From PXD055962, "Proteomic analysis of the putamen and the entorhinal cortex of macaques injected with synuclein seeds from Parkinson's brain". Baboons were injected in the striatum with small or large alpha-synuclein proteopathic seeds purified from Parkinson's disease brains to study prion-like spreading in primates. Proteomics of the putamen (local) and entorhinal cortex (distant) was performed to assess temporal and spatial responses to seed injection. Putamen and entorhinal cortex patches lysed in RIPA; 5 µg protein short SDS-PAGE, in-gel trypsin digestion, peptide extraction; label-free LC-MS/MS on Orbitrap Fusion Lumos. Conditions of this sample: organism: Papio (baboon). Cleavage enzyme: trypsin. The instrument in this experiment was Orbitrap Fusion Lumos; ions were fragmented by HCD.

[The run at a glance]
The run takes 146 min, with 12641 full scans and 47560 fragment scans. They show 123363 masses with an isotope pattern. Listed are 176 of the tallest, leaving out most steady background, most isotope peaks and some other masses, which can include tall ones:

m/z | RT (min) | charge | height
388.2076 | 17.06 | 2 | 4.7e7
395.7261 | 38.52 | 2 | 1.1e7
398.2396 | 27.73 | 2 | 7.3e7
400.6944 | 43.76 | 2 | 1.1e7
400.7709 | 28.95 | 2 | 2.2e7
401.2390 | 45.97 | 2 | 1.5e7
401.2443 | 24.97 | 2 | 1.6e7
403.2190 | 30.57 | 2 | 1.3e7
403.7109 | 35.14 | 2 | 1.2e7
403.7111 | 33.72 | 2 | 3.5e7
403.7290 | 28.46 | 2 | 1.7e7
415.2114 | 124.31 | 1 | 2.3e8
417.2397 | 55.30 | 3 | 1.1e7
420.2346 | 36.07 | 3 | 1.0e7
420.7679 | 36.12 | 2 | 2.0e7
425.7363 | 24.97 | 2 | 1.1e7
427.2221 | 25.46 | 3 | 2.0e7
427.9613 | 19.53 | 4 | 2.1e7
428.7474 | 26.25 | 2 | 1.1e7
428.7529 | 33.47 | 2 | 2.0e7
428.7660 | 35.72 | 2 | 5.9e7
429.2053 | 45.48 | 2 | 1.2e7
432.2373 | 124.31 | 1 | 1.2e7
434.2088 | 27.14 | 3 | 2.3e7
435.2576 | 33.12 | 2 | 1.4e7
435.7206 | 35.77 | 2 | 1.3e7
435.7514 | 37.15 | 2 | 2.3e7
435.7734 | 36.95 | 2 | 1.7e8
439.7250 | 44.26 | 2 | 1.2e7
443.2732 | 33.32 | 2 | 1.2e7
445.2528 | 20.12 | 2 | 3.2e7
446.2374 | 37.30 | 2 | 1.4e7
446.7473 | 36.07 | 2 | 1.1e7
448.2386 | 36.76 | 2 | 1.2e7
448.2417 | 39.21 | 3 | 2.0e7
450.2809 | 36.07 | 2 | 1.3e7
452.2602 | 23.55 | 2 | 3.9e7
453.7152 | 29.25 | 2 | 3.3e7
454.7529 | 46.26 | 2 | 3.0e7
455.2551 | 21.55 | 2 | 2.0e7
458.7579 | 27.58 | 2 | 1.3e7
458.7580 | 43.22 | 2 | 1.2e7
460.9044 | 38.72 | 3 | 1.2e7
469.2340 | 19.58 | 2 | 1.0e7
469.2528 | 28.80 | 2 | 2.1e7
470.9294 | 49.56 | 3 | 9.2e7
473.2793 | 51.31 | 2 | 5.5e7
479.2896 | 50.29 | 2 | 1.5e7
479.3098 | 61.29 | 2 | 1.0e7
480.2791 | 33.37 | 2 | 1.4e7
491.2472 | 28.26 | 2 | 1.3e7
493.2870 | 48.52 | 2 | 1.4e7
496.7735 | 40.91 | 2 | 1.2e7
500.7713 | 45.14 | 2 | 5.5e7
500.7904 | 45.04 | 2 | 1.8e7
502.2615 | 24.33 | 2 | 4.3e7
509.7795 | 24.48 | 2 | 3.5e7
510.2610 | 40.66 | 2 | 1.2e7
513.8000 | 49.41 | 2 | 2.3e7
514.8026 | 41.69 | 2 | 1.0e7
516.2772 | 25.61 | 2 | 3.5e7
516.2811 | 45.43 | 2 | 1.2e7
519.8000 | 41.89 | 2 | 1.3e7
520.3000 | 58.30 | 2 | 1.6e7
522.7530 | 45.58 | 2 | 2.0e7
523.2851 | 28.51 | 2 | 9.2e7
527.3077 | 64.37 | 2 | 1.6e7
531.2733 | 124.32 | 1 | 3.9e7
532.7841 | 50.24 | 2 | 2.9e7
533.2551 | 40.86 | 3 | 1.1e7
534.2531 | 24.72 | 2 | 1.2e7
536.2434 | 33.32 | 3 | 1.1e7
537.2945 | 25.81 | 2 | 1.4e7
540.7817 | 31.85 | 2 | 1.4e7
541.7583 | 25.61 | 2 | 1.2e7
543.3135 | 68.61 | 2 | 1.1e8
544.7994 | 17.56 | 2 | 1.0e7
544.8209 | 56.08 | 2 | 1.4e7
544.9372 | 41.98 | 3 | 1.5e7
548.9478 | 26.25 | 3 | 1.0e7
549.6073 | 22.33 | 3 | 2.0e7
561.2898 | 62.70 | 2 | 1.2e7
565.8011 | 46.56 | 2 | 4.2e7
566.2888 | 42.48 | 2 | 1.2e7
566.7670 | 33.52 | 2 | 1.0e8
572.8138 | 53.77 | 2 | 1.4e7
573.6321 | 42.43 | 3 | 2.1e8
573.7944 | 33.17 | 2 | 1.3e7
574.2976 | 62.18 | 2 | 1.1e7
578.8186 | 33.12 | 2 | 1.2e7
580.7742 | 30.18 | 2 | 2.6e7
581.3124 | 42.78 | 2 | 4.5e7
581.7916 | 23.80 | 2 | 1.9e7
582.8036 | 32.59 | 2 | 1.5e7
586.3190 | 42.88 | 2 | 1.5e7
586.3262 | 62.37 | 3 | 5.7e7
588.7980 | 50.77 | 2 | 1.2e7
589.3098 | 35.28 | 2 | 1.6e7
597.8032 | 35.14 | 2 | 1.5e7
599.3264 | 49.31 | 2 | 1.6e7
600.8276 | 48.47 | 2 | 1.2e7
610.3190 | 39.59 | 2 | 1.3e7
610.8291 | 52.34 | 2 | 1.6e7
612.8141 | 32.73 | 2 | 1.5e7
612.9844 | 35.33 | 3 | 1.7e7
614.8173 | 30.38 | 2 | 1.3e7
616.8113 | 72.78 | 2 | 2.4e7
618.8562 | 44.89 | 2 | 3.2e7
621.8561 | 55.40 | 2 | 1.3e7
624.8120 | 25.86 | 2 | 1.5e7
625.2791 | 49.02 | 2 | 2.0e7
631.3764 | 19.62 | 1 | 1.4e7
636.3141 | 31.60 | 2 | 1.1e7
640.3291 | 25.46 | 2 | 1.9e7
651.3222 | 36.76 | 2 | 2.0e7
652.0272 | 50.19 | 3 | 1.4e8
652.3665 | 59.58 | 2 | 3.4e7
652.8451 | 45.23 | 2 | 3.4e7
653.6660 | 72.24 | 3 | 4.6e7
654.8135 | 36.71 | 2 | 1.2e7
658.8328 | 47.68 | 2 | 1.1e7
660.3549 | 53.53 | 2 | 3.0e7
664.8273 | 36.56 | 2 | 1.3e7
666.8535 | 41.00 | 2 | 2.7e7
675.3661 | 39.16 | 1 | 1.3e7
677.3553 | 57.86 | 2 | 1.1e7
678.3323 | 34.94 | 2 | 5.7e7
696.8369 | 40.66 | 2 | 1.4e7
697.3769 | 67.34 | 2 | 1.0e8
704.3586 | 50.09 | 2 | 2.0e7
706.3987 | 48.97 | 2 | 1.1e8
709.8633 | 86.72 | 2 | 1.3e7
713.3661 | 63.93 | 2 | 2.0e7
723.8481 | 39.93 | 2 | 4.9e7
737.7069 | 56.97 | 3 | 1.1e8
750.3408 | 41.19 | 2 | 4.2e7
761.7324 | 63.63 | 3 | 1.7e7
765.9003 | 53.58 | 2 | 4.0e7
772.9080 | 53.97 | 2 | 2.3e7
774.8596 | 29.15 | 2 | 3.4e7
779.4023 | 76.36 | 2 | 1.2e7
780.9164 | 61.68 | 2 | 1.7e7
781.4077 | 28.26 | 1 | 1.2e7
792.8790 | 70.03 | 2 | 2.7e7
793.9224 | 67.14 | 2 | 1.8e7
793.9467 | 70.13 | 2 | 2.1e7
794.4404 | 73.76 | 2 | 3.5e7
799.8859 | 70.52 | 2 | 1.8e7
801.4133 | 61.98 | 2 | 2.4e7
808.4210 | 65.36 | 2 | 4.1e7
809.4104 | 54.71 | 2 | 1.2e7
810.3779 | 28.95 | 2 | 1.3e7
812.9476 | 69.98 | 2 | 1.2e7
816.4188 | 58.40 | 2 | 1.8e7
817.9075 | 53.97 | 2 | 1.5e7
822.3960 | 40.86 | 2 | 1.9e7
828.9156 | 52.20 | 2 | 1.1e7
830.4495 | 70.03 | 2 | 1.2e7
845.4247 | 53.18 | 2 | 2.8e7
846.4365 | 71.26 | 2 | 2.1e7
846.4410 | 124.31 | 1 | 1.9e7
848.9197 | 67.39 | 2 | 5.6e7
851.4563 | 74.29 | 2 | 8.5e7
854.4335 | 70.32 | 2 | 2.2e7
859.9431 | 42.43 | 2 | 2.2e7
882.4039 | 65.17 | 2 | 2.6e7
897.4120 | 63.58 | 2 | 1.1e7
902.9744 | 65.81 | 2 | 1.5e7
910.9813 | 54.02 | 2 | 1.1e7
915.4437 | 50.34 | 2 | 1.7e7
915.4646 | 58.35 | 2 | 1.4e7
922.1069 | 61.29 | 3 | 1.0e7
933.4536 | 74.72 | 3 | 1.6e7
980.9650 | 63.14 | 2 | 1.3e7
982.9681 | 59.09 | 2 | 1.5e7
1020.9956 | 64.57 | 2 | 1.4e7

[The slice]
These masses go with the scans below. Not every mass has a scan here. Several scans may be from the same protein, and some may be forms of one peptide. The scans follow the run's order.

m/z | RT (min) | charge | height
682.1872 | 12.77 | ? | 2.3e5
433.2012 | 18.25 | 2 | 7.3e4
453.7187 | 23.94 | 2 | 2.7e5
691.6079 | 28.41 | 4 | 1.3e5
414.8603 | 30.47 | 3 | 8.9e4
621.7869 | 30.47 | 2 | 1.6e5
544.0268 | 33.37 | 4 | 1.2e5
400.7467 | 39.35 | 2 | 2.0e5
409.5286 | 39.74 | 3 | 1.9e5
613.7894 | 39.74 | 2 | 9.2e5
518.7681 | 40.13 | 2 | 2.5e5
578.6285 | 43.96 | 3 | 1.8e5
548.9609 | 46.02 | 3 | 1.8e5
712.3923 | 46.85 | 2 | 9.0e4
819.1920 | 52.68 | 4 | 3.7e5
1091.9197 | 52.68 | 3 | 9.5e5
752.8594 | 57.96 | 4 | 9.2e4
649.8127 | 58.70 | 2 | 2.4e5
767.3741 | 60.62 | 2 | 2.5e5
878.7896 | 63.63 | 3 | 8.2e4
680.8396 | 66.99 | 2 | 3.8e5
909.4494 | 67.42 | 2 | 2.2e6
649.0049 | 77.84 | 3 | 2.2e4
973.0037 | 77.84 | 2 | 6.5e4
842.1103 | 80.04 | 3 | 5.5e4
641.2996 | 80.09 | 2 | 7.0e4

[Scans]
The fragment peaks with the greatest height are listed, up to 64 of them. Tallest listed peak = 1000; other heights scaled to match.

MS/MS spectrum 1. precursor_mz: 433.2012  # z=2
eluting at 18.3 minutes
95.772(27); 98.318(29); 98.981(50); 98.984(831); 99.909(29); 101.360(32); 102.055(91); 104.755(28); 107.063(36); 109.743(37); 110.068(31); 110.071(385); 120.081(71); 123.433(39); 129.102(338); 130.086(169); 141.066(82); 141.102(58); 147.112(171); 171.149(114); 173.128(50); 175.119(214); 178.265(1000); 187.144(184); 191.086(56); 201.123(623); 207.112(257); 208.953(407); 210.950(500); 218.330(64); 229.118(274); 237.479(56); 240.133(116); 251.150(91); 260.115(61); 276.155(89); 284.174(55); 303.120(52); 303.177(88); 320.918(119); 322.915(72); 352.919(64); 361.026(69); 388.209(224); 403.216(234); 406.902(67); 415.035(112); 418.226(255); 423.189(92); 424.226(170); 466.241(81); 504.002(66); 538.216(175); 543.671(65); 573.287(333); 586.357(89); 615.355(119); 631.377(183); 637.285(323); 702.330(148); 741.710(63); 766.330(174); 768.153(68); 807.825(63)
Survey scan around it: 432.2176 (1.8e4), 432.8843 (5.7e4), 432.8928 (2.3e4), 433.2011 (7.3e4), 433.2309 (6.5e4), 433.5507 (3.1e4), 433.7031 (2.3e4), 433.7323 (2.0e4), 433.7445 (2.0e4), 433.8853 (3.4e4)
Call: VEVDM(ox)EK
Assignment confidence: confident, 99%
From: Vesicle-fusing ATPase (NSF, A0A096P679, Papio anubis)
Fragment assignments: immonium E = 102.055 | y(1)-H2O = 129.102 | y(1)-NH3 = 130.086 | y(1) = 147.112 | a(2) = 201.123 | b(2) = 229.118 | y(2) = 276.155 | y(3) = 423.189 | y(4) = 538.216 | y(5)-CH4SO = 573.287 | y(5) = 637.285 | y(6)-CH4SO = 702.330 | y(6) = 766.330

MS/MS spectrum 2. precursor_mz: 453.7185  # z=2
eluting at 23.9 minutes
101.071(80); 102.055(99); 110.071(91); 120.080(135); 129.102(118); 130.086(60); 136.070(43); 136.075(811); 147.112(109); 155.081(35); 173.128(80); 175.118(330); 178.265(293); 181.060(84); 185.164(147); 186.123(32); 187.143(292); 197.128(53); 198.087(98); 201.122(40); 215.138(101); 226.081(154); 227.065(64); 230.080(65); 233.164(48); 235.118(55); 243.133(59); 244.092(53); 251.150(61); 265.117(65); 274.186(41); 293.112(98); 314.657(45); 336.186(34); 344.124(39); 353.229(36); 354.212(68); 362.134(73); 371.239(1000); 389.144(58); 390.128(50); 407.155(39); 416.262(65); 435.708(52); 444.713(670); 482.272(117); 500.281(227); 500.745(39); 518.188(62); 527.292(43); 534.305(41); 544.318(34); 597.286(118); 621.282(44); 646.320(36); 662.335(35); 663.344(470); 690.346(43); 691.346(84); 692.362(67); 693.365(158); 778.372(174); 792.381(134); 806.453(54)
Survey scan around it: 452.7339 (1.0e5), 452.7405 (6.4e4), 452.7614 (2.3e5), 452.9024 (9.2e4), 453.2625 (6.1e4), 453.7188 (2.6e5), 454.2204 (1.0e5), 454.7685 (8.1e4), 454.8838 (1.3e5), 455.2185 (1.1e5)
Call: QDYEPVR
Assignment confidence: confident, 99%
From: Calcium-transporting ATPase (ATP2B2, A0A2I3LLL0, Papio anubis)
Fragment assignments: a(1) = 101.071 | immonium E = 102.055 | immonium Y = 136.075 | y(1) = 175.118 | int PV = 197.128 | b(2)-H2O = 226.081 | b(2)-NH3 = 227.065 | b(2) = 244.092 | int YE-CO = 265.117 | y(2) = 274.186 | int YE = 293.112 | y(3)-H2O = 353.229 | y(3)-NH3 = 354.212 | y(3) = 371.239 | b(3)-H2O = 389.144 | b(3)-NH3 = 390.128 | b(3) = 407.155 | p-H2O^2+ = 444.713 | y(4)-H2O = 482.272 | y(4) = 500.281 | b(4)-H2O = 518.188 | y(5)-NH3 = 646.320 | y(5) = 663.344 | y(6) = 778.372

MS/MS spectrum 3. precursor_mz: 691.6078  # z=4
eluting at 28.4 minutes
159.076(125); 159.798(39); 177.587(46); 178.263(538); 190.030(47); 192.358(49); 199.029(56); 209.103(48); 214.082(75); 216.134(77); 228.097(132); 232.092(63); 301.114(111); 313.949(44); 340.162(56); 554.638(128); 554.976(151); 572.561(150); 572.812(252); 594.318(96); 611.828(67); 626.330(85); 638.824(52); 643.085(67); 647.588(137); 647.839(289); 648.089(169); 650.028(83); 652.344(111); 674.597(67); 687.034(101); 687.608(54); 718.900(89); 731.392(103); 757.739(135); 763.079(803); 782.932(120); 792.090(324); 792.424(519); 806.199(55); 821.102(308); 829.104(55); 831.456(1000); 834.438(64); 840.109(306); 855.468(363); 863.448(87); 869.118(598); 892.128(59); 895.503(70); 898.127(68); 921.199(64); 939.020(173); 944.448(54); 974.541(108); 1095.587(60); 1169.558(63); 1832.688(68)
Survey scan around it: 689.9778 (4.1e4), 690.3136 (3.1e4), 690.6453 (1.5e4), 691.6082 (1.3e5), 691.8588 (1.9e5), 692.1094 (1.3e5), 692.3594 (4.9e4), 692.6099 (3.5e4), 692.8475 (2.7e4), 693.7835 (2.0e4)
Call: ASSGSSPNQASKPGATLTSQPRPPVQGR
Assignment confidence: confident, 99%
From: Synapsin III (SYN3, A9CB45, Papio anubis)
Fragment assignments: b(2) = 159.076 | int SSG-H2O = 214.082 | int SK = 216.134 | b(3)-H2O = 228.097 | int SSG = 232.092 | int PNQ = 340.162 | y(16)^3+ = 554.638 | y(16)^3+ iso1 = 554.976 | y(11)^2+ = 611.828 | y(19)^3+ = 650.028 | y(13)^2+ = 718.900 | y(22)^3+ = 763.079 | y(15)^2+ = 782.932 | y(23)^3+ = 792.090 | y(23)^3+ iso1 = 792.424 | y(24)^3+ = 821.102 | y(16)^2+ = 831.456 | y(25)^3+ = 840.109 | y(26)^3+ = 869.118 | y(17)^2+ = 895.503 | y(27)^3+ = 898.127 | y(18)^2+ = 939.020 | y(19)^2+ = 974.541 | y(21)^2+ = 1095.587

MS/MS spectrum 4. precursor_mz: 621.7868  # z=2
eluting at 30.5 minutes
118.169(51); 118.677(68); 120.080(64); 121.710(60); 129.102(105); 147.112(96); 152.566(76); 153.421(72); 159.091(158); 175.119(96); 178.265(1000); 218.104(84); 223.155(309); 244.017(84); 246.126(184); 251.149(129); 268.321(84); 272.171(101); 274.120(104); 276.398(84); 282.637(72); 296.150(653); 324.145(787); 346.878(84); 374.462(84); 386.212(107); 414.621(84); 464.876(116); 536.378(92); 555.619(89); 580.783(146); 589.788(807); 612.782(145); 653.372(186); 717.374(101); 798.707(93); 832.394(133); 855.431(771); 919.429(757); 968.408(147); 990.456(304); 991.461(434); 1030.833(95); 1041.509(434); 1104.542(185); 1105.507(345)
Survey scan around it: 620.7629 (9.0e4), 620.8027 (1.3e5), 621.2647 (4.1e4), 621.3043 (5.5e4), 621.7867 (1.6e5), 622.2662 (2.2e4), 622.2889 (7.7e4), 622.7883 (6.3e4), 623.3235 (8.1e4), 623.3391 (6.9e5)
Call: HWSDM(ox)LANPR
Assignment confidence: confident, 99%
From: Synaptotagmin (SYT1, A0A096MSC6, Papio anubis)
Fragment assignments: immonium W = 159.091 | y(1) = 175.119 | y(2) = 272.171 | a(2) = 296.150 | b(2) = 324.145 | y(3) = 386.212 | p-CH4SO^2+ = 589.788 | p-H2O^2+ = 612.782 | y(6)-CH4SO = 653.372 | y(6) = 717.374 | y(7) = 832.394 | y(8)-CH4SO = 855.431 | y(8) = 919.429 | y(9)-CH4SO = 1041.509 | y(9) = 1105.507

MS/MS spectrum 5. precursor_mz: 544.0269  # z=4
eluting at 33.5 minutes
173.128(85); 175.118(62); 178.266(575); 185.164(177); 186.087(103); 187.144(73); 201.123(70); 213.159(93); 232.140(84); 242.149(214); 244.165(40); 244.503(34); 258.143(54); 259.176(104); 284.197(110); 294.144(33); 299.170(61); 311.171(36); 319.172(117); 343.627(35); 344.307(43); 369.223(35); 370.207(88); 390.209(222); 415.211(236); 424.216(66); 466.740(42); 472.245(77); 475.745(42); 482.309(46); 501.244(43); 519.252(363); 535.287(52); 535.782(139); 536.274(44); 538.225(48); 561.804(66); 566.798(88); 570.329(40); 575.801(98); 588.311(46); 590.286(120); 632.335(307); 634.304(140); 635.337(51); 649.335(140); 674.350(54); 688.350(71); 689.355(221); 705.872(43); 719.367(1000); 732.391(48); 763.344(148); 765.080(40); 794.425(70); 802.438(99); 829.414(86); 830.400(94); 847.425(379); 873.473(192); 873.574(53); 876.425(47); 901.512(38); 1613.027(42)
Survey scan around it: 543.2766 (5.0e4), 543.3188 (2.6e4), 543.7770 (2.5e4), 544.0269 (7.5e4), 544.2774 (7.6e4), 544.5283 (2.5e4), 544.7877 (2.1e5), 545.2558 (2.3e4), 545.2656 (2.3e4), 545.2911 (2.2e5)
Call: VTSTGRPGHGSLFIEDTAAEK
Assignment confidence: probable, 90%
From: Aminoacylase-1 (ACY1, A0A2I3N7F2, Papio anubis)
Fragment assignments: a(2) = 173.128 | b(2) = 201.123 | y(2)-H2O = 258.143 | b(10)-H2O^2+ = 466.740 | b(10)^2+ = 475.745 | b(11)^2+ = 519.252 | b(12)-H2O^2+ = 566.798 | b(12)^2+ = 575.801 | y(6) = 634.304 | b(13)^2+ = 649.335 | b(14)^2+ = 705.872 | y(7) = 763.344 | y(8) = 876.425
Looks chimeric with: AGLQSLEASGR [z=2] - y(1) = 175.118 | y(2) = 232.140 | b(3) = 242.149 | y(3) = 319.172 | b(4) = 370.207 | y(4) = 390.209 | y(6) = 632.335 | y(7) = 719.367 | y(8) = 847.425

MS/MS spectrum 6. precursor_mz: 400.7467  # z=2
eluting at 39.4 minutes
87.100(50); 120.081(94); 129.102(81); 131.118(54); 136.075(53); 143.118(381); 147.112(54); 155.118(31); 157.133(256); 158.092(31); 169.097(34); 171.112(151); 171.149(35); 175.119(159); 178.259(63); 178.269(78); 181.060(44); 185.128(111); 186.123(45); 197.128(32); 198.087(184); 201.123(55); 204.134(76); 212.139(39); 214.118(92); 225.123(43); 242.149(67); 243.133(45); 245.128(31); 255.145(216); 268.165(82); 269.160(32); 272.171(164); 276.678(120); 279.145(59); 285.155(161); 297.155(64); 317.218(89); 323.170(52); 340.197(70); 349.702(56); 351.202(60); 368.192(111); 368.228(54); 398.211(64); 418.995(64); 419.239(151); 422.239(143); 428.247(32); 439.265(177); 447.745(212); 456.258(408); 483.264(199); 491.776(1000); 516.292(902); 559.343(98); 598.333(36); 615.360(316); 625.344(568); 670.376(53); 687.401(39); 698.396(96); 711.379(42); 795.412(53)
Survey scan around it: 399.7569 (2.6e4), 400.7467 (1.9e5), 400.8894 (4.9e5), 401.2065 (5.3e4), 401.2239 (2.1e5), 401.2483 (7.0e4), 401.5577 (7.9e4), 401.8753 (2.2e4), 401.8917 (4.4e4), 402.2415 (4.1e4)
Call: LQIEIGK
Assignment confidence: likely, 75%
Next best: LQIELGK - unlikely, 15%
I/L variants: identical fragment masses.
From: Lamin-B2 (LMNB2, A0A0A0MV39, Papio anubis)
Fragment assignments, assuming the first: y(1)-H2O = 129.102 | y(1) = 147.112 | y(2)-H2O = 186.123 | y(2) = 204.134 | b(2)-NH3 = 225.123 | b(2) = 242.149 | y(3) = 317.218 | y(4)-H2O = 428.247 | y(5) = 559.343 | y(6)-NH3 = 670.376 | y(6) = 687.401

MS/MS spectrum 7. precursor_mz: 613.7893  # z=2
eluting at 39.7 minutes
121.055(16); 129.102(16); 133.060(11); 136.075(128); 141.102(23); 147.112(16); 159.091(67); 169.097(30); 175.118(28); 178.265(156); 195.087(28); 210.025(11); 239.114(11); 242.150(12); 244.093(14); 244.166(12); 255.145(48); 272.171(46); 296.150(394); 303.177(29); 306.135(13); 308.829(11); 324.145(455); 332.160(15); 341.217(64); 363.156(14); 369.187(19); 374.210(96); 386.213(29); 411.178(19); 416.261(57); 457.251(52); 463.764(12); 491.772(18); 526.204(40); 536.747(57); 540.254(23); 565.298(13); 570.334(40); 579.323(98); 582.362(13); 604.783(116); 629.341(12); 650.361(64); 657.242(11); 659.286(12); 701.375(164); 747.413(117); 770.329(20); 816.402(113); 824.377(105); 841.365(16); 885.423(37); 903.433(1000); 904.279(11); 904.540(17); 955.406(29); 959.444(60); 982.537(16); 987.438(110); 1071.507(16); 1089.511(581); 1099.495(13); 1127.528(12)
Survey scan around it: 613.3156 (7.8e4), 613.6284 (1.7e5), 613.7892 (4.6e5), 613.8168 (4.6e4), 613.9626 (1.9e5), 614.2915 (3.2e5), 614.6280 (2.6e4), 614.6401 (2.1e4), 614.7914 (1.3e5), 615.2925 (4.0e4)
Compared with scan 4, this peptide measures about 15.99 Da lighter. Shared peaks include scan 4's b(2), y(1), y(2) and y(3). Shifted by that mass: that scan's y(6) to 701.375, y(7) to 816.402, y(8) to 903.433, y(9) to 1089.511.
Call: HWSDMLANPR
Assignment confidence: confident, 99%
From: Synaptotagmin (SYT1, A0A096MSC6, Papio anubis)
Fragment assignments: immonium W = 159.091 | y(1) = 175.118 | y(2)-NH3 = 255.145 | y(2) = 272.171 | a(2) = 296.150 | b(2)-H2O = 306.135 | b(2) = 324.145 | y(3)-NH3 = 369.187 | y(3) = 386.213 | b(3) = 411.178 | y(4) = 457.251 | b(4) = 526.204 | y(9)-NH3^2+ = 536.747 | y(5) = 570.334 | p-H2O^2+ = 604.783 | b(5) = 657.242 | y(6) = 701.375 | b(6) = 770.329 | y(7) = 816.402 | b(7) = 841.365 | y(8)-H2O = 885.423 | y(8) = 903.433 | b(8) = 955.406 | y(9)-H2O = 1071.507 | y(9) = 1089.511

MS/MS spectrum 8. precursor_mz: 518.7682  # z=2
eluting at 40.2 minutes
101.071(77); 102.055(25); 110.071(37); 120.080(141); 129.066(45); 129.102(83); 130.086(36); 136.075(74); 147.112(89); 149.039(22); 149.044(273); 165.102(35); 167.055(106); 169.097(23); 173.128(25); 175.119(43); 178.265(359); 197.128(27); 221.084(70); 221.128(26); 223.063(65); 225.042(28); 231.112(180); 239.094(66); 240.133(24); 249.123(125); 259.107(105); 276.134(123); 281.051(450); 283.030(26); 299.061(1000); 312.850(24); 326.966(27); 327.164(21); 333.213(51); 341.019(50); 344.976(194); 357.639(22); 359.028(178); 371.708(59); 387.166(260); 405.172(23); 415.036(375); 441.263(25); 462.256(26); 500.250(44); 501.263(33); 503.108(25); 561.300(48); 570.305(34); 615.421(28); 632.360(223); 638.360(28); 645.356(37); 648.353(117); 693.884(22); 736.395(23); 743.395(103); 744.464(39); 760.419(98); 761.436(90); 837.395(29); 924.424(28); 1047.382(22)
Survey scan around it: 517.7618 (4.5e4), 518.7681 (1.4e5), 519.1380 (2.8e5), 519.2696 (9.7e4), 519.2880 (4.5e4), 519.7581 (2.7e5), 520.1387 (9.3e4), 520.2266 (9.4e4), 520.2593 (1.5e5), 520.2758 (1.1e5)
Call: EFQLGESVK
Assignment confidence: confident, 99%
From: G protein subunit alpha 13 (GNA13, A0A096NTW9, Papio anubis)
Fragment assignments: immonium Q = 101.071 | a(1) = 102.055 | immonium F = 120.080 | y(1)-H2O = 129.102 | y(1)-NH3 = 130.086 | y(1) = 147.112 | a(2) = 249.123 | b(2)-H2O = 259.107 | y(3) = 333.213 | y(7)-H2O^2+ = 371.708 | b(3)-H2O = 387.166 | b(3) = 405.172 | y(4) = 462.256 | b(4)-H2O = 500.250 | y(5)-H2O = 501.263 | y(6) = 632.360 | y(7)-NH3 = 743.395 | y(7) = 760.419

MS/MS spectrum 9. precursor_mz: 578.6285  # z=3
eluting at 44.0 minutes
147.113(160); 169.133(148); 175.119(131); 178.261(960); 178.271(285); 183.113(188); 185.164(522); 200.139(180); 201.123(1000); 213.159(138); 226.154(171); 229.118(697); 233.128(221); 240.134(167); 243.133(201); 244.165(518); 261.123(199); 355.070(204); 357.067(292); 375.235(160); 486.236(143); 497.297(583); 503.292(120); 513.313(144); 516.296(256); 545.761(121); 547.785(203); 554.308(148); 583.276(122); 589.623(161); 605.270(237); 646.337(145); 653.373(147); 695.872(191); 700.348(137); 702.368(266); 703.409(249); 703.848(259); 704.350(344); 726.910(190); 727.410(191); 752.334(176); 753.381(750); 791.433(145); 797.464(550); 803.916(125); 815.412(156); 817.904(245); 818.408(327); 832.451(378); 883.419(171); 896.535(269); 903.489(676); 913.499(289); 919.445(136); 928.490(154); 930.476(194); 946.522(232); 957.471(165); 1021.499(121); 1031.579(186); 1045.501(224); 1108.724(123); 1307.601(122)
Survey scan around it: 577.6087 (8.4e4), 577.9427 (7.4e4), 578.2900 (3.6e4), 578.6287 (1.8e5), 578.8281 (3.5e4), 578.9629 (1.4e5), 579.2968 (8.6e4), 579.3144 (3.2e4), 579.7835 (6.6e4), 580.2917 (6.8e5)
Call: VEVDMEKAESLQVTR
Assignment confidence: confident, 99%
From: Vesicle-fusing ATPase (NSF, A0A096P679, Papio anubis)
Fragment assignments: y(1) = 175.119 | a(2) = 201.123 | b(2) = 229.118 | y(3) = 375.235 | y(4) = 503.292 | y(9)^2+ = 516.296 | y(11)^2+ = 646.337 | y(6) = 703.409 | y(12)^2+ = 703.848 | y(12)^2+ iso1 = 704.350 | y(13)^2+ = 753.381 | y(14)^2+ = 817.904 | y(14)^2+ iso1 = 818.408 | y(7) = 832.451 | y(8) = 903.489 | y(9) = 1031.579

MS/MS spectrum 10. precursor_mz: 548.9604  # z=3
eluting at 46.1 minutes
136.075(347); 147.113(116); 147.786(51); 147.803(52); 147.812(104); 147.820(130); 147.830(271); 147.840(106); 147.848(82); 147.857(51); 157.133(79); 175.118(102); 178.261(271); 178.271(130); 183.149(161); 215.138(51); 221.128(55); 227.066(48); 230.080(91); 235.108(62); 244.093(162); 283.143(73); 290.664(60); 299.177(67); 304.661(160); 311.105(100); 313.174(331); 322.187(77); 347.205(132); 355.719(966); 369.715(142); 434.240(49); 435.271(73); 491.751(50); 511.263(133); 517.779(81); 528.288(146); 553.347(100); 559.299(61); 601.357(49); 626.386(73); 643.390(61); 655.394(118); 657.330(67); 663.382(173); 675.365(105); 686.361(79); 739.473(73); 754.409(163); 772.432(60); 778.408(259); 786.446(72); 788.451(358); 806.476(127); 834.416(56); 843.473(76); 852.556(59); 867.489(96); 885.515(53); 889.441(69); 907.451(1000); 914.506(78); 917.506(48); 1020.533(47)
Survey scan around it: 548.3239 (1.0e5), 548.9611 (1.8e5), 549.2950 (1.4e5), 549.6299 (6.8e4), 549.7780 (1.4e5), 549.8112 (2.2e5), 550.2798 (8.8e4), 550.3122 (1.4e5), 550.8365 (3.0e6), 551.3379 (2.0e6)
Call: RKENPIEDDLIFR
Assignment confidence: confident, 99%
From: Tripartite motif-containing protein 2 (TRIM2, A0A2I3N4T3, Papio anubis)
Fragment assignments: y(1) = 175.118 | b(5)-NH3^2+ = 304.661 | b(5)^2+ = 313.174 | y(2) = 322.187 | b(6)^2+ = 369.715 | b(7)^2+ = 434.240 | y(3) = 435.271 | b(8)^2+ = 491.751 | b(4)-NH3 = 511.263 | b(4) = 528.288 | y(9)^2+ = 559.299 | y(5) = 663.382 | y(6) = 778.408 | y(7)-H2O = 889.441 | y(7) = 907.451 | y(8) = 1020.533
Looks chimeric with: ALAAELNQLR [z=2] - y(5) = 643.390 | y(6) = 772.432 | y(7) = 843.473 | y(8) = 914.506

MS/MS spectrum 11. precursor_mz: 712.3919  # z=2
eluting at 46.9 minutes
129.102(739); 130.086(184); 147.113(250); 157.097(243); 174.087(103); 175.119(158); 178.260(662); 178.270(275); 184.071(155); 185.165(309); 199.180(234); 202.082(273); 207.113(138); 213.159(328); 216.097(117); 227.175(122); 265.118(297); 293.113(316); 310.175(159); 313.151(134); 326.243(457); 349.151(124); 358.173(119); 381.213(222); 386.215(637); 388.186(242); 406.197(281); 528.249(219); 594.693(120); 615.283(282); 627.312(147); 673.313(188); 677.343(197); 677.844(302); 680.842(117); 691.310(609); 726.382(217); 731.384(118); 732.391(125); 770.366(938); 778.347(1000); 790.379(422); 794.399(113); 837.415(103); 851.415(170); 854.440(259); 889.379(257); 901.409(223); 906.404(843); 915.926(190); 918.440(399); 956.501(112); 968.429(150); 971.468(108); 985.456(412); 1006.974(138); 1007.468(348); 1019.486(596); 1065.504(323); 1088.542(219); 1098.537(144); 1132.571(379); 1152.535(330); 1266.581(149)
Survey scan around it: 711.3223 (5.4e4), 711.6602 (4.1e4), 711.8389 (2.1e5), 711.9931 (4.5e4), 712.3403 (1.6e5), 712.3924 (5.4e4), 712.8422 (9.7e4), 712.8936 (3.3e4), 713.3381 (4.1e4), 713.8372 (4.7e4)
Call: LVLINTPPGDQEK
Assignment confidence: confident, 99%
From: Putative hydroxypyruvate isomerase (HYI, A0A096N0K9, Papio anubis)
Fragment assignments: y(1)-H2O = 129.102 | y(1)-NH3 = 130.086 | y(1) = 147.113 | a(2) = 185.165 | b(2) = 213.159 | b(3) = 326.243 | y(6) = 673.313 | y(7) = 770.366 | y(9)-NH3 = 968.429 | y(9) = 985.456 | y(10) = 1098.537
Looks chimeric with: GVNSFQVYM(ox)AYK [z=2] - b(2) = 157.097 | y(2) = 310.175 | b(4) = 358.173 | y(3) = 381.213 | y(4) = 528.249 | y(5) = 691.310 | y(6) = 790.379 | y(7) = 918.440 | y(8) = 1065.504 | y(9) = 1152.535 | y(10) = 1266.581

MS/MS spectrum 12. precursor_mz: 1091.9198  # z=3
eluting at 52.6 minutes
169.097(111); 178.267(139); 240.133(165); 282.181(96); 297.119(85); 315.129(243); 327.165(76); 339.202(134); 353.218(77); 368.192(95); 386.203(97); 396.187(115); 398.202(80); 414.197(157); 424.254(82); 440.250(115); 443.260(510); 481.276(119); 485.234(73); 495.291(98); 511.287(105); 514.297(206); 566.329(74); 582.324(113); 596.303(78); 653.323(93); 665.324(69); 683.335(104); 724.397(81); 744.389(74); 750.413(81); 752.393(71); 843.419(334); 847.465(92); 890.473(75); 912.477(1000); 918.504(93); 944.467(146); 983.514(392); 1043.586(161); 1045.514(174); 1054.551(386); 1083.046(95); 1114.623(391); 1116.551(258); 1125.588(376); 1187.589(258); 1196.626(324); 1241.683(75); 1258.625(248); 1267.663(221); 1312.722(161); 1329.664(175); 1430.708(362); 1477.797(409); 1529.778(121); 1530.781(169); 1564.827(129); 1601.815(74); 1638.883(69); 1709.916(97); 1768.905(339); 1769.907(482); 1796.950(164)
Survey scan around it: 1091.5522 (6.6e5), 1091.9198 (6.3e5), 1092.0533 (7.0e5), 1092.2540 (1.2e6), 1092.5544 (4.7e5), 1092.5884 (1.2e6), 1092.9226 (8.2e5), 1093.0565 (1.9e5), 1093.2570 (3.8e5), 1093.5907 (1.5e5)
Call: APPASKPTPAPVPTPTGAASPLAAAAAPATEAPQAK
Assignment confidence: confident, 99%
From: Neural cell adhesion molecule 1 (NCAM1, A0A2I3NI70, Papio anubis)
Fragment assignments: b(2) = 169.097 | int AAP = 240.133 | int PLA = 282.181 | int PTGA = 327.165 | int PLAA = 353.218 | int APQA = 368.192 | int PTGAA = 398.202 | int KPTP = 424.254 | y(4) = 443.260 | int PPASK = 481.276 | int PTGAAS = 485.234 | int PLAAAA = 495.291 | y(5) = 514.297 | int PASKPT = 582.324 | y(7) = 744.389 | b(8) = 750.413 | b(9) = 847.465 | b(20)-NH3^2+ = 890.473 | y(9) = 912.477 | b(10) = 918.504 | y(10) = 983.514 | y(11) = 1054.551 | b(12) = 1114.623 | y(12) = 1125.588 | y(13) = 1196.626 | y(14) = 1267.663 | b(14) = 1312.722 | y(16) = 1477.797 | y(17) = 1564.827 | b(18) = 1638.883 | b(19) = 1709.916 | b(20) = 1796.950

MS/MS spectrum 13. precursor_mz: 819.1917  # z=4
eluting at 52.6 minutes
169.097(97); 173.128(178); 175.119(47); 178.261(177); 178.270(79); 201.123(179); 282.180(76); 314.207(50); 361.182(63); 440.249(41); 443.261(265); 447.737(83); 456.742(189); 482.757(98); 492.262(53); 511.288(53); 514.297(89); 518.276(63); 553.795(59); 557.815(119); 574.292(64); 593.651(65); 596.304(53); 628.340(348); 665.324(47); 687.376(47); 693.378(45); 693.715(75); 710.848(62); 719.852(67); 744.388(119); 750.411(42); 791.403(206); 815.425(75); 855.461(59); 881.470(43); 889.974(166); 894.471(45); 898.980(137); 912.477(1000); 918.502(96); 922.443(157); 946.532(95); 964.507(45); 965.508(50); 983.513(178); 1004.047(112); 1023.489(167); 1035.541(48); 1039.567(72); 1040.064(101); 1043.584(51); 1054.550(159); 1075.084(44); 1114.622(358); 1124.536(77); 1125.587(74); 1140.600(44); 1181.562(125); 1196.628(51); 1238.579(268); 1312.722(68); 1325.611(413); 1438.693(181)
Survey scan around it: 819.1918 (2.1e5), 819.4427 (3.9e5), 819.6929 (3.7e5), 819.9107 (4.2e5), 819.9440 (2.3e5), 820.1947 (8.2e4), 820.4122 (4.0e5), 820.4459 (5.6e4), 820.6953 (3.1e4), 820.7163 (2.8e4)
Same neutral mass as scan 12, in a different charge state and at about the same time. Shared peaks include scan 12's y(4), y(5), y(7), y(9), y(10), y(11), y(12) and y(13).
Call: APPASKPTPAPVPTPTGAASPLAAAAAPATEAPQAK
Assignment confidence: probable, 90%
From: Neural cell adhesion molecule 1 (NCAM1, A0A2I3NI70, Papio anubis)
Fragment assignments: b(2) = 169.097 | y(2)-NH3 = 201.123 | int PLA = 282.180 | y(4) = 443.261 | y(9)-H2O^2+ = 447.737 | y(9)^2+ = 456.742 | y(10)^2+ = 492.262 | y(5) = 514.297 | b(12)^2+ = 557.815 | y(7) = 744.388 | b(8) = 750.411 | y(8) = 815.425 | b(19)^2+ = 855.461 | b(20)-H2O^2+ = 889.974 | y(9)-H2O = 894.471 | b(20)^2+ = 898.980 | y(9) = 912.477 | b(10) = 918.502 | y(10)-H2O = 965.508 | y(10) = 983.513 | b(22)^2+ = 1004.047 | b(23)^2+ = 1039.567 | b(23)^2+ iso1 = 1040.064 | y(11) = 1054.550 | b(24)^2+ = 1075.084 | b(12) = 1114.622 | y(12) = 1125.587 | y(13) = 1196.628 | b(14) = 1312.722

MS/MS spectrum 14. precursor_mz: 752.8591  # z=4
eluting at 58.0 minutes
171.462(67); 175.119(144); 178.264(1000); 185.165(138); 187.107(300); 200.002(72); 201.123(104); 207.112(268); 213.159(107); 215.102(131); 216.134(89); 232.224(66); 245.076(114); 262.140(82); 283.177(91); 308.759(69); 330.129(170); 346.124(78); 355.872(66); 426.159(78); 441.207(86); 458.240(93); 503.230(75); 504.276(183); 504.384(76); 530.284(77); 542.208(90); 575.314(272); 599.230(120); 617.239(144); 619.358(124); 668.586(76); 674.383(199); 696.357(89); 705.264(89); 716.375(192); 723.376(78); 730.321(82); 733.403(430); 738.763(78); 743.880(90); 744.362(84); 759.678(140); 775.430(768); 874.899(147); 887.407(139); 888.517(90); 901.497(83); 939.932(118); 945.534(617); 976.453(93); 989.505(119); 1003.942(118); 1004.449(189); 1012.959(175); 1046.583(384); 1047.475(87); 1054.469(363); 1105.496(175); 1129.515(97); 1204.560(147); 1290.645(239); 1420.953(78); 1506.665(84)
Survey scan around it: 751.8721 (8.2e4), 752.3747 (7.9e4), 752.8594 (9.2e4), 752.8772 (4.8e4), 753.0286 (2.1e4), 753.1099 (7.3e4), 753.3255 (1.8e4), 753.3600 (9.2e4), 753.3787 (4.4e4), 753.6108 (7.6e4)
Call: KFPVFNPATEEELC(pam)QVEEGDKADVDK
Assignment confidence: possible, 40%
Next best: something else - possible, 60%
From: aldehyde dehydrogenase (NAD(+)) (ALDH1A1, A0A096P1S4, Papio anubis), if the peptide is right
Fragment assignments: y(2) = 262.140 | int DVD = 330.129 | int PVFN = 458.240 | b(5) = 619.358 | b(6)-NH3 = 716.375 | b(6) = 733.403 | y(15)^2+ = 874.899 | b(8) = 901.497 | y(9) = 976.453 | y(17)^2+ = 1003.942 | y(17)^2+ iso1 = 1004.449 | y(18)^2+ = 1054.469 | y(10) = 1105.496 | y(20)-H2O^2+ = 1129.515 | y(11) = 1204.560 | y(13) = 1506.665

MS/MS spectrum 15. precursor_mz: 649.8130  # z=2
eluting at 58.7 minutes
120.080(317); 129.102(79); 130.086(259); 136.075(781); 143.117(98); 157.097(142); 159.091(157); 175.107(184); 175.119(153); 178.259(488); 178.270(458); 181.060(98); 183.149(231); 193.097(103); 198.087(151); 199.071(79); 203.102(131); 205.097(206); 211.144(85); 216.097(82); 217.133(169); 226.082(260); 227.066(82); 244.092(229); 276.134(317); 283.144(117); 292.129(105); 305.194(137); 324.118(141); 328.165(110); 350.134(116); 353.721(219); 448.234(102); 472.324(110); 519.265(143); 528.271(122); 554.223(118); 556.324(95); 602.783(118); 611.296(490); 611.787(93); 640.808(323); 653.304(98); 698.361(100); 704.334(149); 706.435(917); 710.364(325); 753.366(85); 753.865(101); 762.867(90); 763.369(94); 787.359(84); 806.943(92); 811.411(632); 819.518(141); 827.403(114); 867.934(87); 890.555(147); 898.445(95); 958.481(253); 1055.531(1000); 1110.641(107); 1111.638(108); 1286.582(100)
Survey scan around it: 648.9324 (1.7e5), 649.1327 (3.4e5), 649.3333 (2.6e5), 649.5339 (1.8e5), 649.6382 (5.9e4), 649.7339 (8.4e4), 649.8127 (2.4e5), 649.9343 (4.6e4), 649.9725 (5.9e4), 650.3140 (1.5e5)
Call: QDPFTVYMAAR
Assignment confidence: confident, 99%
From: V-type proton ATPase subunit H (ATP6V1H, A0A096NBF5, Papio anubis)
Fragment assignments: immonium F = 120.080 | immonium Y = 136.075 | y(1) = 175.119 | a(2) = 216.097 | b(2)-H2O = 226.082 | b(2)-NH3 = 227.066 | b(2) = 244.092 | b(3)-NH3 = 324.118 | y(4) = 448.234 | y(9)-H2O^2+ = 519.265 | y(9)^2+ = 528.271 | y(5) = 611.296 | p-H2O^2+ = 640.808 | y(6) = 710.364 | y(7) = 811.411 | y(8) = 958.481 | y(9) = 1055.531
Looks chimeric with: FGAVWTGDNTAEWDHLK [z=3] - b(2) = 205.097 | b(3) = 276.134 | y(5) = 698.361 | y(6) = 827.403 | y(7) = 898.445

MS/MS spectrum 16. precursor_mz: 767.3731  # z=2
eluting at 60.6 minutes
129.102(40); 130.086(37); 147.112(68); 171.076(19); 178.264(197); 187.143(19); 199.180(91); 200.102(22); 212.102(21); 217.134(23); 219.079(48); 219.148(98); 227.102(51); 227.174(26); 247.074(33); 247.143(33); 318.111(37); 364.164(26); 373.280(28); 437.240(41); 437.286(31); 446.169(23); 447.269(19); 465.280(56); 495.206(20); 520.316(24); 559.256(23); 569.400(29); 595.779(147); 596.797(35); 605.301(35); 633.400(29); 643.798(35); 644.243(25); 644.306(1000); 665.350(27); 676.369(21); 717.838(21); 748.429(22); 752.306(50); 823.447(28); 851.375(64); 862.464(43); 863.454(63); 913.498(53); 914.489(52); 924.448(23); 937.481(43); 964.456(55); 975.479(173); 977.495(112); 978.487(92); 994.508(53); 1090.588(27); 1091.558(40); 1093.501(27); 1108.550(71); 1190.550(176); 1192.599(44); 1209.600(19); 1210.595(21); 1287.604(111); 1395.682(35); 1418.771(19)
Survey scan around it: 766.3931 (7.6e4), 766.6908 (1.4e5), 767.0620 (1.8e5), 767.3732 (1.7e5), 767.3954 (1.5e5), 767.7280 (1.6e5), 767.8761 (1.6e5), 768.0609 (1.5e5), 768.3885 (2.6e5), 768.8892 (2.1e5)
Call: VFPPEIVEQMGC(cam)K
Assignment confidence: confident, 99%
From: Vesicle-fusing ATPase (NSF, A0A096P679, Papio anubis)
Fragment assignments: y(1)-H2O = 129.102 | y(1)-NH3 = 130.086 | y(1) = 147.112 | a(2) = 219.148 | int PE = 227.102 | b(2) = 247.143 | y(3) = 364.164 | int PPEI = 437.240 | int EQMG = 446.169 | y(4) = 495.206 | y(10)^2+ = 595.779 | y(11)^2+ = 644.306 | int PPEIVE = 665.350 | y(12)^2+ = 717.838 | y(6) = 752.306 | y(7) = 851.375 | y(8) = 964.456 | y(9) = 1093.501 | y(10) = 1190.550 | b(11)-H2O = 1209.600 | b(11)-H2O iso1 = 1210.595 | y(11) = 1287.604
Looks chimeric with: IITHPNFNGNTLDNDIM(ox)LIK [z=3] - b(2) = 227.174 | y(3) = 373.280 | b(4) = 465.280 | y(4) = 520.316 | y(5) = 633.400 | y(6) = 748.429 | b(7) = 823.447 | y(7) = 862.464 | b(8) = 937.481 | y(8) = 977.495 | b(9) = 994.508 | b(10) = 1108.550

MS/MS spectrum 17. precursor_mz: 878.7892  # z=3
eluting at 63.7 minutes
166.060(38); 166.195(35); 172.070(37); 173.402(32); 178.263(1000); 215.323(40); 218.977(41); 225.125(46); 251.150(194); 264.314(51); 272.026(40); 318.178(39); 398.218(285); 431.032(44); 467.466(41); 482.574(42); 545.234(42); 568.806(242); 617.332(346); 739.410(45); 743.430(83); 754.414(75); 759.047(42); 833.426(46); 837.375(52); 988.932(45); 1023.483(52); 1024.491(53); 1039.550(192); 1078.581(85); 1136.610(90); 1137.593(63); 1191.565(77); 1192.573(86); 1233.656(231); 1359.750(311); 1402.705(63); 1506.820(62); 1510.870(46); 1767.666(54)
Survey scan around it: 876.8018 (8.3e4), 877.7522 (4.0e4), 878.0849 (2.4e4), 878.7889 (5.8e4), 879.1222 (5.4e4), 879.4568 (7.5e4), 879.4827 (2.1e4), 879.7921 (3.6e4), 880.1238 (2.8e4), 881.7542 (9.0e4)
Call: EPPPAYEAPAPAPLPPPSAPSLQPSR
Assignment confidence: possible, 60%
Next best: something else - possible, 40%
From: Secretory carrier-associated membrane protein (SCAMP3, A0A096MQH8, Papio anubis), if the peptide is right
Fragment assignments: y(11)^2+ = 568.806 | y(12)^2+ = 617.332 | b(8)-H2O = 837.375 | b(10) = 1023.483 | b(10) iso1 = 1024.491 | y(10) = 1039.550 | y(11) = 1136.610 | b(12) = 1191.565 | b(12) iso1 = 1192.573 | y(12) = 1233.656
Looks chimeric with: IHFPLATYAPVISAEK [z=2] - b(2) = 251.150 | b(3) = 398.218 | y(7) = 743.430 | y(10) = 1078.581 | y(13) = 1359.750 | y(14) = 1506.820

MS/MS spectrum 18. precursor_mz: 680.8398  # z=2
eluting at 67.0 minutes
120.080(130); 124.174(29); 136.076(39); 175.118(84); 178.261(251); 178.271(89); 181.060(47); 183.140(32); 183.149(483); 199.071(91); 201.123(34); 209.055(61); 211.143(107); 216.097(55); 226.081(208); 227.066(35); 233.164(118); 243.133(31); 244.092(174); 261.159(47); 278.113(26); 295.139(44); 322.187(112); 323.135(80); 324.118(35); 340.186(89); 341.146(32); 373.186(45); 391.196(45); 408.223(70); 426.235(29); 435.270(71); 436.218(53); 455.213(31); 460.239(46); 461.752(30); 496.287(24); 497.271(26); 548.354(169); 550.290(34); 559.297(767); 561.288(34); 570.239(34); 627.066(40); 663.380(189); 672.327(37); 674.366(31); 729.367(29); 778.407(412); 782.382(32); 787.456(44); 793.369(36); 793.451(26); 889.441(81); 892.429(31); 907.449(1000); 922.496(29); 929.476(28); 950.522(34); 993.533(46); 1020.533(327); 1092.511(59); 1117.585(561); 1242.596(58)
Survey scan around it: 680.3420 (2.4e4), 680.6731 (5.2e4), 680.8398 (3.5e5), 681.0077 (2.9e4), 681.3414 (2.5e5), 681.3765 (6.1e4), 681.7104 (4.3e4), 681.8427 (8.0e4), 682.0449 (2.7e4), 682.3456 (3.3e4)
Against scan 10, this peptide measures about 284.19 Da lighter. Shared peaks include scan 10's y(1), y(2), y(3), y(5), y(6), y(7), y(8) and y(9)^2+. Moved by the same mass: scan 10's b(4) to 244.092 (b(2) here).
Call: ENPIEDDLIFR
Assignment confidence: confident, 99%
From: Tripartite motif-containing protein 2 (TRIM2, A0A2I3N4T3, Papio anubis)
Fragment assignments: immonium F = 120.080 | y(1) = 175.118 | int PI-CO = 183.149 | int PI = 211.143 | a(2) = 216.097 | b(2)-H2O = 226.081 | b(2)-NH3 = 227.066 | int IF-CO = 233.164 | int IE = 243.133 | b(2) = 244.092 | int IF = 261.159 | y(2) = 322.187 | b(3)-H2O = 323.135 | b(3)-NH3 = 324.118 | int PIE = 340.186 | b(3) = 341.146 | y(3) = 435.270 | b(4)-H2O = 436.218 | int PIED = 455.213 | y(4) = 548.354 | y(9)-H2O^2+ = 550.290 | y(9)^2+ = 559.297 | int PIEDD = 570.239 | y(5) = 663.380 | p-NH3^2+ = 672.327 | y(6) = 778.407 | y(7)-H2O = 889.441 | y(7) = 907.449 | y(8) = 1020.533 | y(9) = 1117.585
Looks chimeric with: REPLPSLEAVYLITPSEK [z=3] - y(4) = 460.239 | b(4) = 496.287 | y(5) = 561.288 | y(6) = 674.366 | y(7) = 787.456 | b(7) = 793.451 | b(8) = 922.496 | y(8) = 950.522 | b(9) = 993.533

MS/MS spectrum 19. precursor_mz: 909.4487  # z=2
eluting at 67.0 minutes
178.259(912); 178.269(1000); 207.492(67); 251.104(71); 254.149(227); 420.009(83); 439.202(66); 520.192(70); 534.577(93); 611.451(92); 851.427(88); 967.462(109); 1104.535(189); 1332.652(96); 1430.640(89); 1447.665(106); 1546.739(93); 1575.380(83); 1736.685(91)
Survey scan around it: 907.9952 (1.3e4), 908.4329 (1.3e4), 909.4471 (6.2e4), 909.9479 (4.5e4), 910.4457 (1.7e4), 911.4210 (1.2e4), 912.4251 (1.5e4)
Call: ASIVDDIHSTFDELQK
Assignment confidence: probable, 90%
From: Tripartite motif-containing protein 2 (TRIM2, A0A2I3N4T3, Papio anubis)
Fragment assignments: b(3)-H2O = 254.149 | b(8) = 851.427 | y(8) = 967.462 | y(9) = 1104.535 | y(11) = 1332.652 | b(13) = 1430.640 | y(12) = 1447.665 | y(13) = 1546.739

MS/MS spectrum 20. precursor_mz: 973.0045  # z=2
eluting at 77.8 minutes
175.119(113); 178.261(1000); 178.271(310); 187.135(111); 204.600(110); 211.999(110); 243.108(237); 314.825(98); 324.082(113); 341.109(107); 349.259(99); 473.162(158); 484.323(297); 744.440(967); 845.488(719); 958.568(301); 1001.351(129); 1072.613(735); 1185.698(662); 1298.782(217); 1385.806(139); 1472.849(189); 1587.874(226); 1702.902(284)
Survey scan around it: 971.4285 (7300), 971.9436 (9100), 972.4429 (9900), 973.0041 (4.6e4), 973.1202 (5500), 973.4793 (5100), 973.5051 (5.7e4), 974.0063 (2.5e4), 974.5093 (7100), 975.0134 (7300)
Call: NQDDSSLLNLTPYPLVR
Assignment confidence: confident, 99%
From: Regulator of G protein signaling 7 binding protein (RGS7BP, A0A096MN36, Papio anubis)
Fragment assignments: y(1) = 175.119 | b(2) = 243.108 | b(3)-NH3 = 341.109 | b(4) = 473.162 | y(4) = 484.323 | y(6) = 744.440 | y(7) = 845.488 | y(8) = 958.568 | y(9) = 1072.613 | y(10) = 1185.698 | y(11) = 1298.782 | y(12) = 1385.806 | y(13) = 1472.849 | y(14) = 1587.874 | y(15) = 1702.902

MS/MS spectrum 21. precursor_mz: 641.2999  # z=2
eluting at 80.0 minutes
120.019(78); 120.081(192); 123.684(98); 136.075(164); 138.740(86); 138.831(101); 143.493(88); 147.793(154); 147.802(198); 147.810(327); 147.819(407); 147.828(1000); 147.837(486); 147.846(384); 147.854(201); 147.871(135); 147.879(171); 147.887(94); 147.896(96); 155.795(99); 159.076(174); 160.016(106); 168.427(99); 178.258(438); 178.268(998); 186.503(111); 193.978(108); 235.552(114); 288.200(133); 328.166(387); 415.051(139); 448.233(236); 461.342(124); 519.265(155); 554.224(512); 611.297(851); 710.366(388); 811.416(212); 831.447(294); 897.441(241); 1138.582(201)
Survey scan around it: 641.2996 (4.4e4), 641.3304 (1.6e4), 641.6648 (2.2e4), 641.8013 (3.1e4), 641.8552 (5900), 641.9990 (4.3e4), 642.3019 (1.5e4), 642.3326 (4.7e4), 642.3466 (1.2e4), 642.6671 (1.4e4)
Compared with scan 15, this peptide measures about 17.03 Da lighter. Recurring here: that scan's y(4), y(5), y(6) and y(7).
Call: (pyro)-QDPFTVYMAAR
Assignment confidence: probable, 90%
From: V-type proton ATPase subunit H (ATP6V1H, A0A096NBF5, Papio anubis)
Fragment assignments: immonium F = 120.081 | immonium Y = 136.075 | y(4) = 448.233 | y(9)-H2O^2+ = 519.265 | b(5)-H2O = 554.224 | y(5) = 611.297 | y(6) = 710.366 | y(7) = 811.416

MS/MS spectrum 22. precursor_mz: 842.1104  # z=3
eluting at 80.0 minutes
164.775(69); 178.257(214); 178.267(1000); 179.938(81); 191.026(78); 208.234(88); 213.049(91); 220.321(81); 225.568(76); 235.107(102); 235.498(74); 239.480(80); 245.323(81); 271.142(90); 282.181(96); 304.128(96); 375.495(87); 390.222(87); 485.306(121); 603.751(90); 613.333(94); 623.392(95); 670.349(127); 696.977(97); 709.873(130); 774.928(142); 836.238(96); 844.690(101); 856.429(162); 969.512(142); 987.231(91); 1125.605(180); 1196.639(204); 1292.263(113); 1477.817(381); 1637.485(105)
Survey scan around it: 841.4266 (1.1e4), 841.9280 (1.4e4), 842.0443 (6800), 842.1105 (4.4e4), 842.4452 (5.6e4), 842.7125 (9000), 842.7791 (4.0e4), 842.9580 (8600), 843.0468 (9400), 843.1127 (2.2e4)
Call: FSSLQDVQAAPALAGVLWGHLSEK
Assignment confidence: probable, 90%
From: Serine/threonine-protein kinase 32C (STK32C, A0A096NSV8, Papio anubis)
Fragment assignments: b(2) = 235.107 | int QAA = 271.142 | int PAL = 282.181 | b(3)-H2O = 304.128 | y(5) = 613.333 | y(6) = 670.349 | y(15)^2+ = 774.928 | y(7) = 856.429 | y(8) = 969.512 | y(10) = 1125.605 | y(11) = 1196.639 | y(14) = 1477.817

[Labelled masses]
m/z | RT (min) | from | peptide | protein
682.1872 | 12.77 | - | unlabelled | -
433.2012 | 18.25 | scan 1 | VEVDM(ox)EK | NSF
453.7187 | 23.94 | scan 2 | QDYEPVR | ATP2B2
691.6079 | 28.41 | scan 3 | ASSGSSPNQASKPGATLTSQPRPPVQGR | SYN3
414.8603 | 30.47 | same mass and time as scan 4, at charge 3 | HWSDM(ox)LANPR | SYT1
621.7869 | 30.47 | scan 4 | HWSDM(ox)LANPR | SYT1
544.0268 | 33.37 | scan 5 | VTSTGRPGHGSLFIEDTAAEK | ACY1
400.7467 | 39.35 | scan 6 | LQIEIGK (I or L uncertain) | LMNB2
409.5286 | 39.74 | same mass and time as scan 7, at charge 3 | HWSDMLANPR | SYT1
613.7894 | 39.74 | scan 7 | HWSDMLANPR | SYT1
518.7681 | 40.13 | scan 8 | EFQLGESVK | GNA13
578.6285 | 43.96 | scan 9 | VEVDMEKAESLQVTR | NSF
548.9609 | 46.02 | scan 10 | RKENPIEDDLIFR | TRIM2
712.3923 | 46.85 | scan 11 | LVLINTPPGDQEK | HYI
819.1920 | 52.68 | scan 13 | APPASKPTPAPVPTPTGAASPLAAAAAPATEAPQAK | NCAM1
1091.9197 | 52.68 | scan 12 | APPASKPTPAPVPTPTGAASPLAAAAAPATEAPQAK | NCAM1
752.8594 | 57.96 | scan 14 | KFPVFNPATEEELC(pam)QVEEGDKADVDK (only a guess) | ALDH1A1, if the peptide is right
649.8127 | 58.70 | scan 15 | QDPFTVYMAAR | ATP6V1H
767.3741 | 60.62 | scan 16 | VFPPEIVEQMGC(cam)K | NSF
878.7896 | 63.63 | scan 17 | EPPPAYEAPAPAPLPPPSAPSLQPSR (uncertain) | SCAMP3, if the peptide is right
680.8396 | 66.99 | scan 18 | ENPIEDDLIFR | TRIM2
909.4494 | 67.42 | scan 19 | ASIVDDIHSTFDELQK | TRIM2
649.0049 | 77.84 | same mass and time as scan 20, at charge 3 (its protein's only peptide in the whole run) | NQDDSSLLNLTPYPLVR | RGS7BP (rests on one peptide)
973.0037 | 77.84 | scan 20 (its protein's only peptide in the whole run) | NQDDSSLLNLTPYPLVR | RGS7BP (rests on one peptide)
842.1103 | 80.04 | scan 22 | FSSLQDVQAAPALAGVLWGHLSEK | STK32C
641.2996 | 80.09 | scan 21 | (pyro)-QDPFTVYMAAR | ATP6V1H

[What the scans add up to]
- Scans 1, 9 and 16: 3 peptides of Vesicle-fusing ATPase (NSF, A0A096P679, Papio anubis). These scans cover residues 251-263 and 475-489 of its 756 residues.
- Scans 10, 18 and 19: 3 peptides of Tripartite motif-containing protein 2 (TRIM2, A0A2I3N4T3, Papio anubis). These scans cover residues 225-240 and 490-502 of its 771 residues.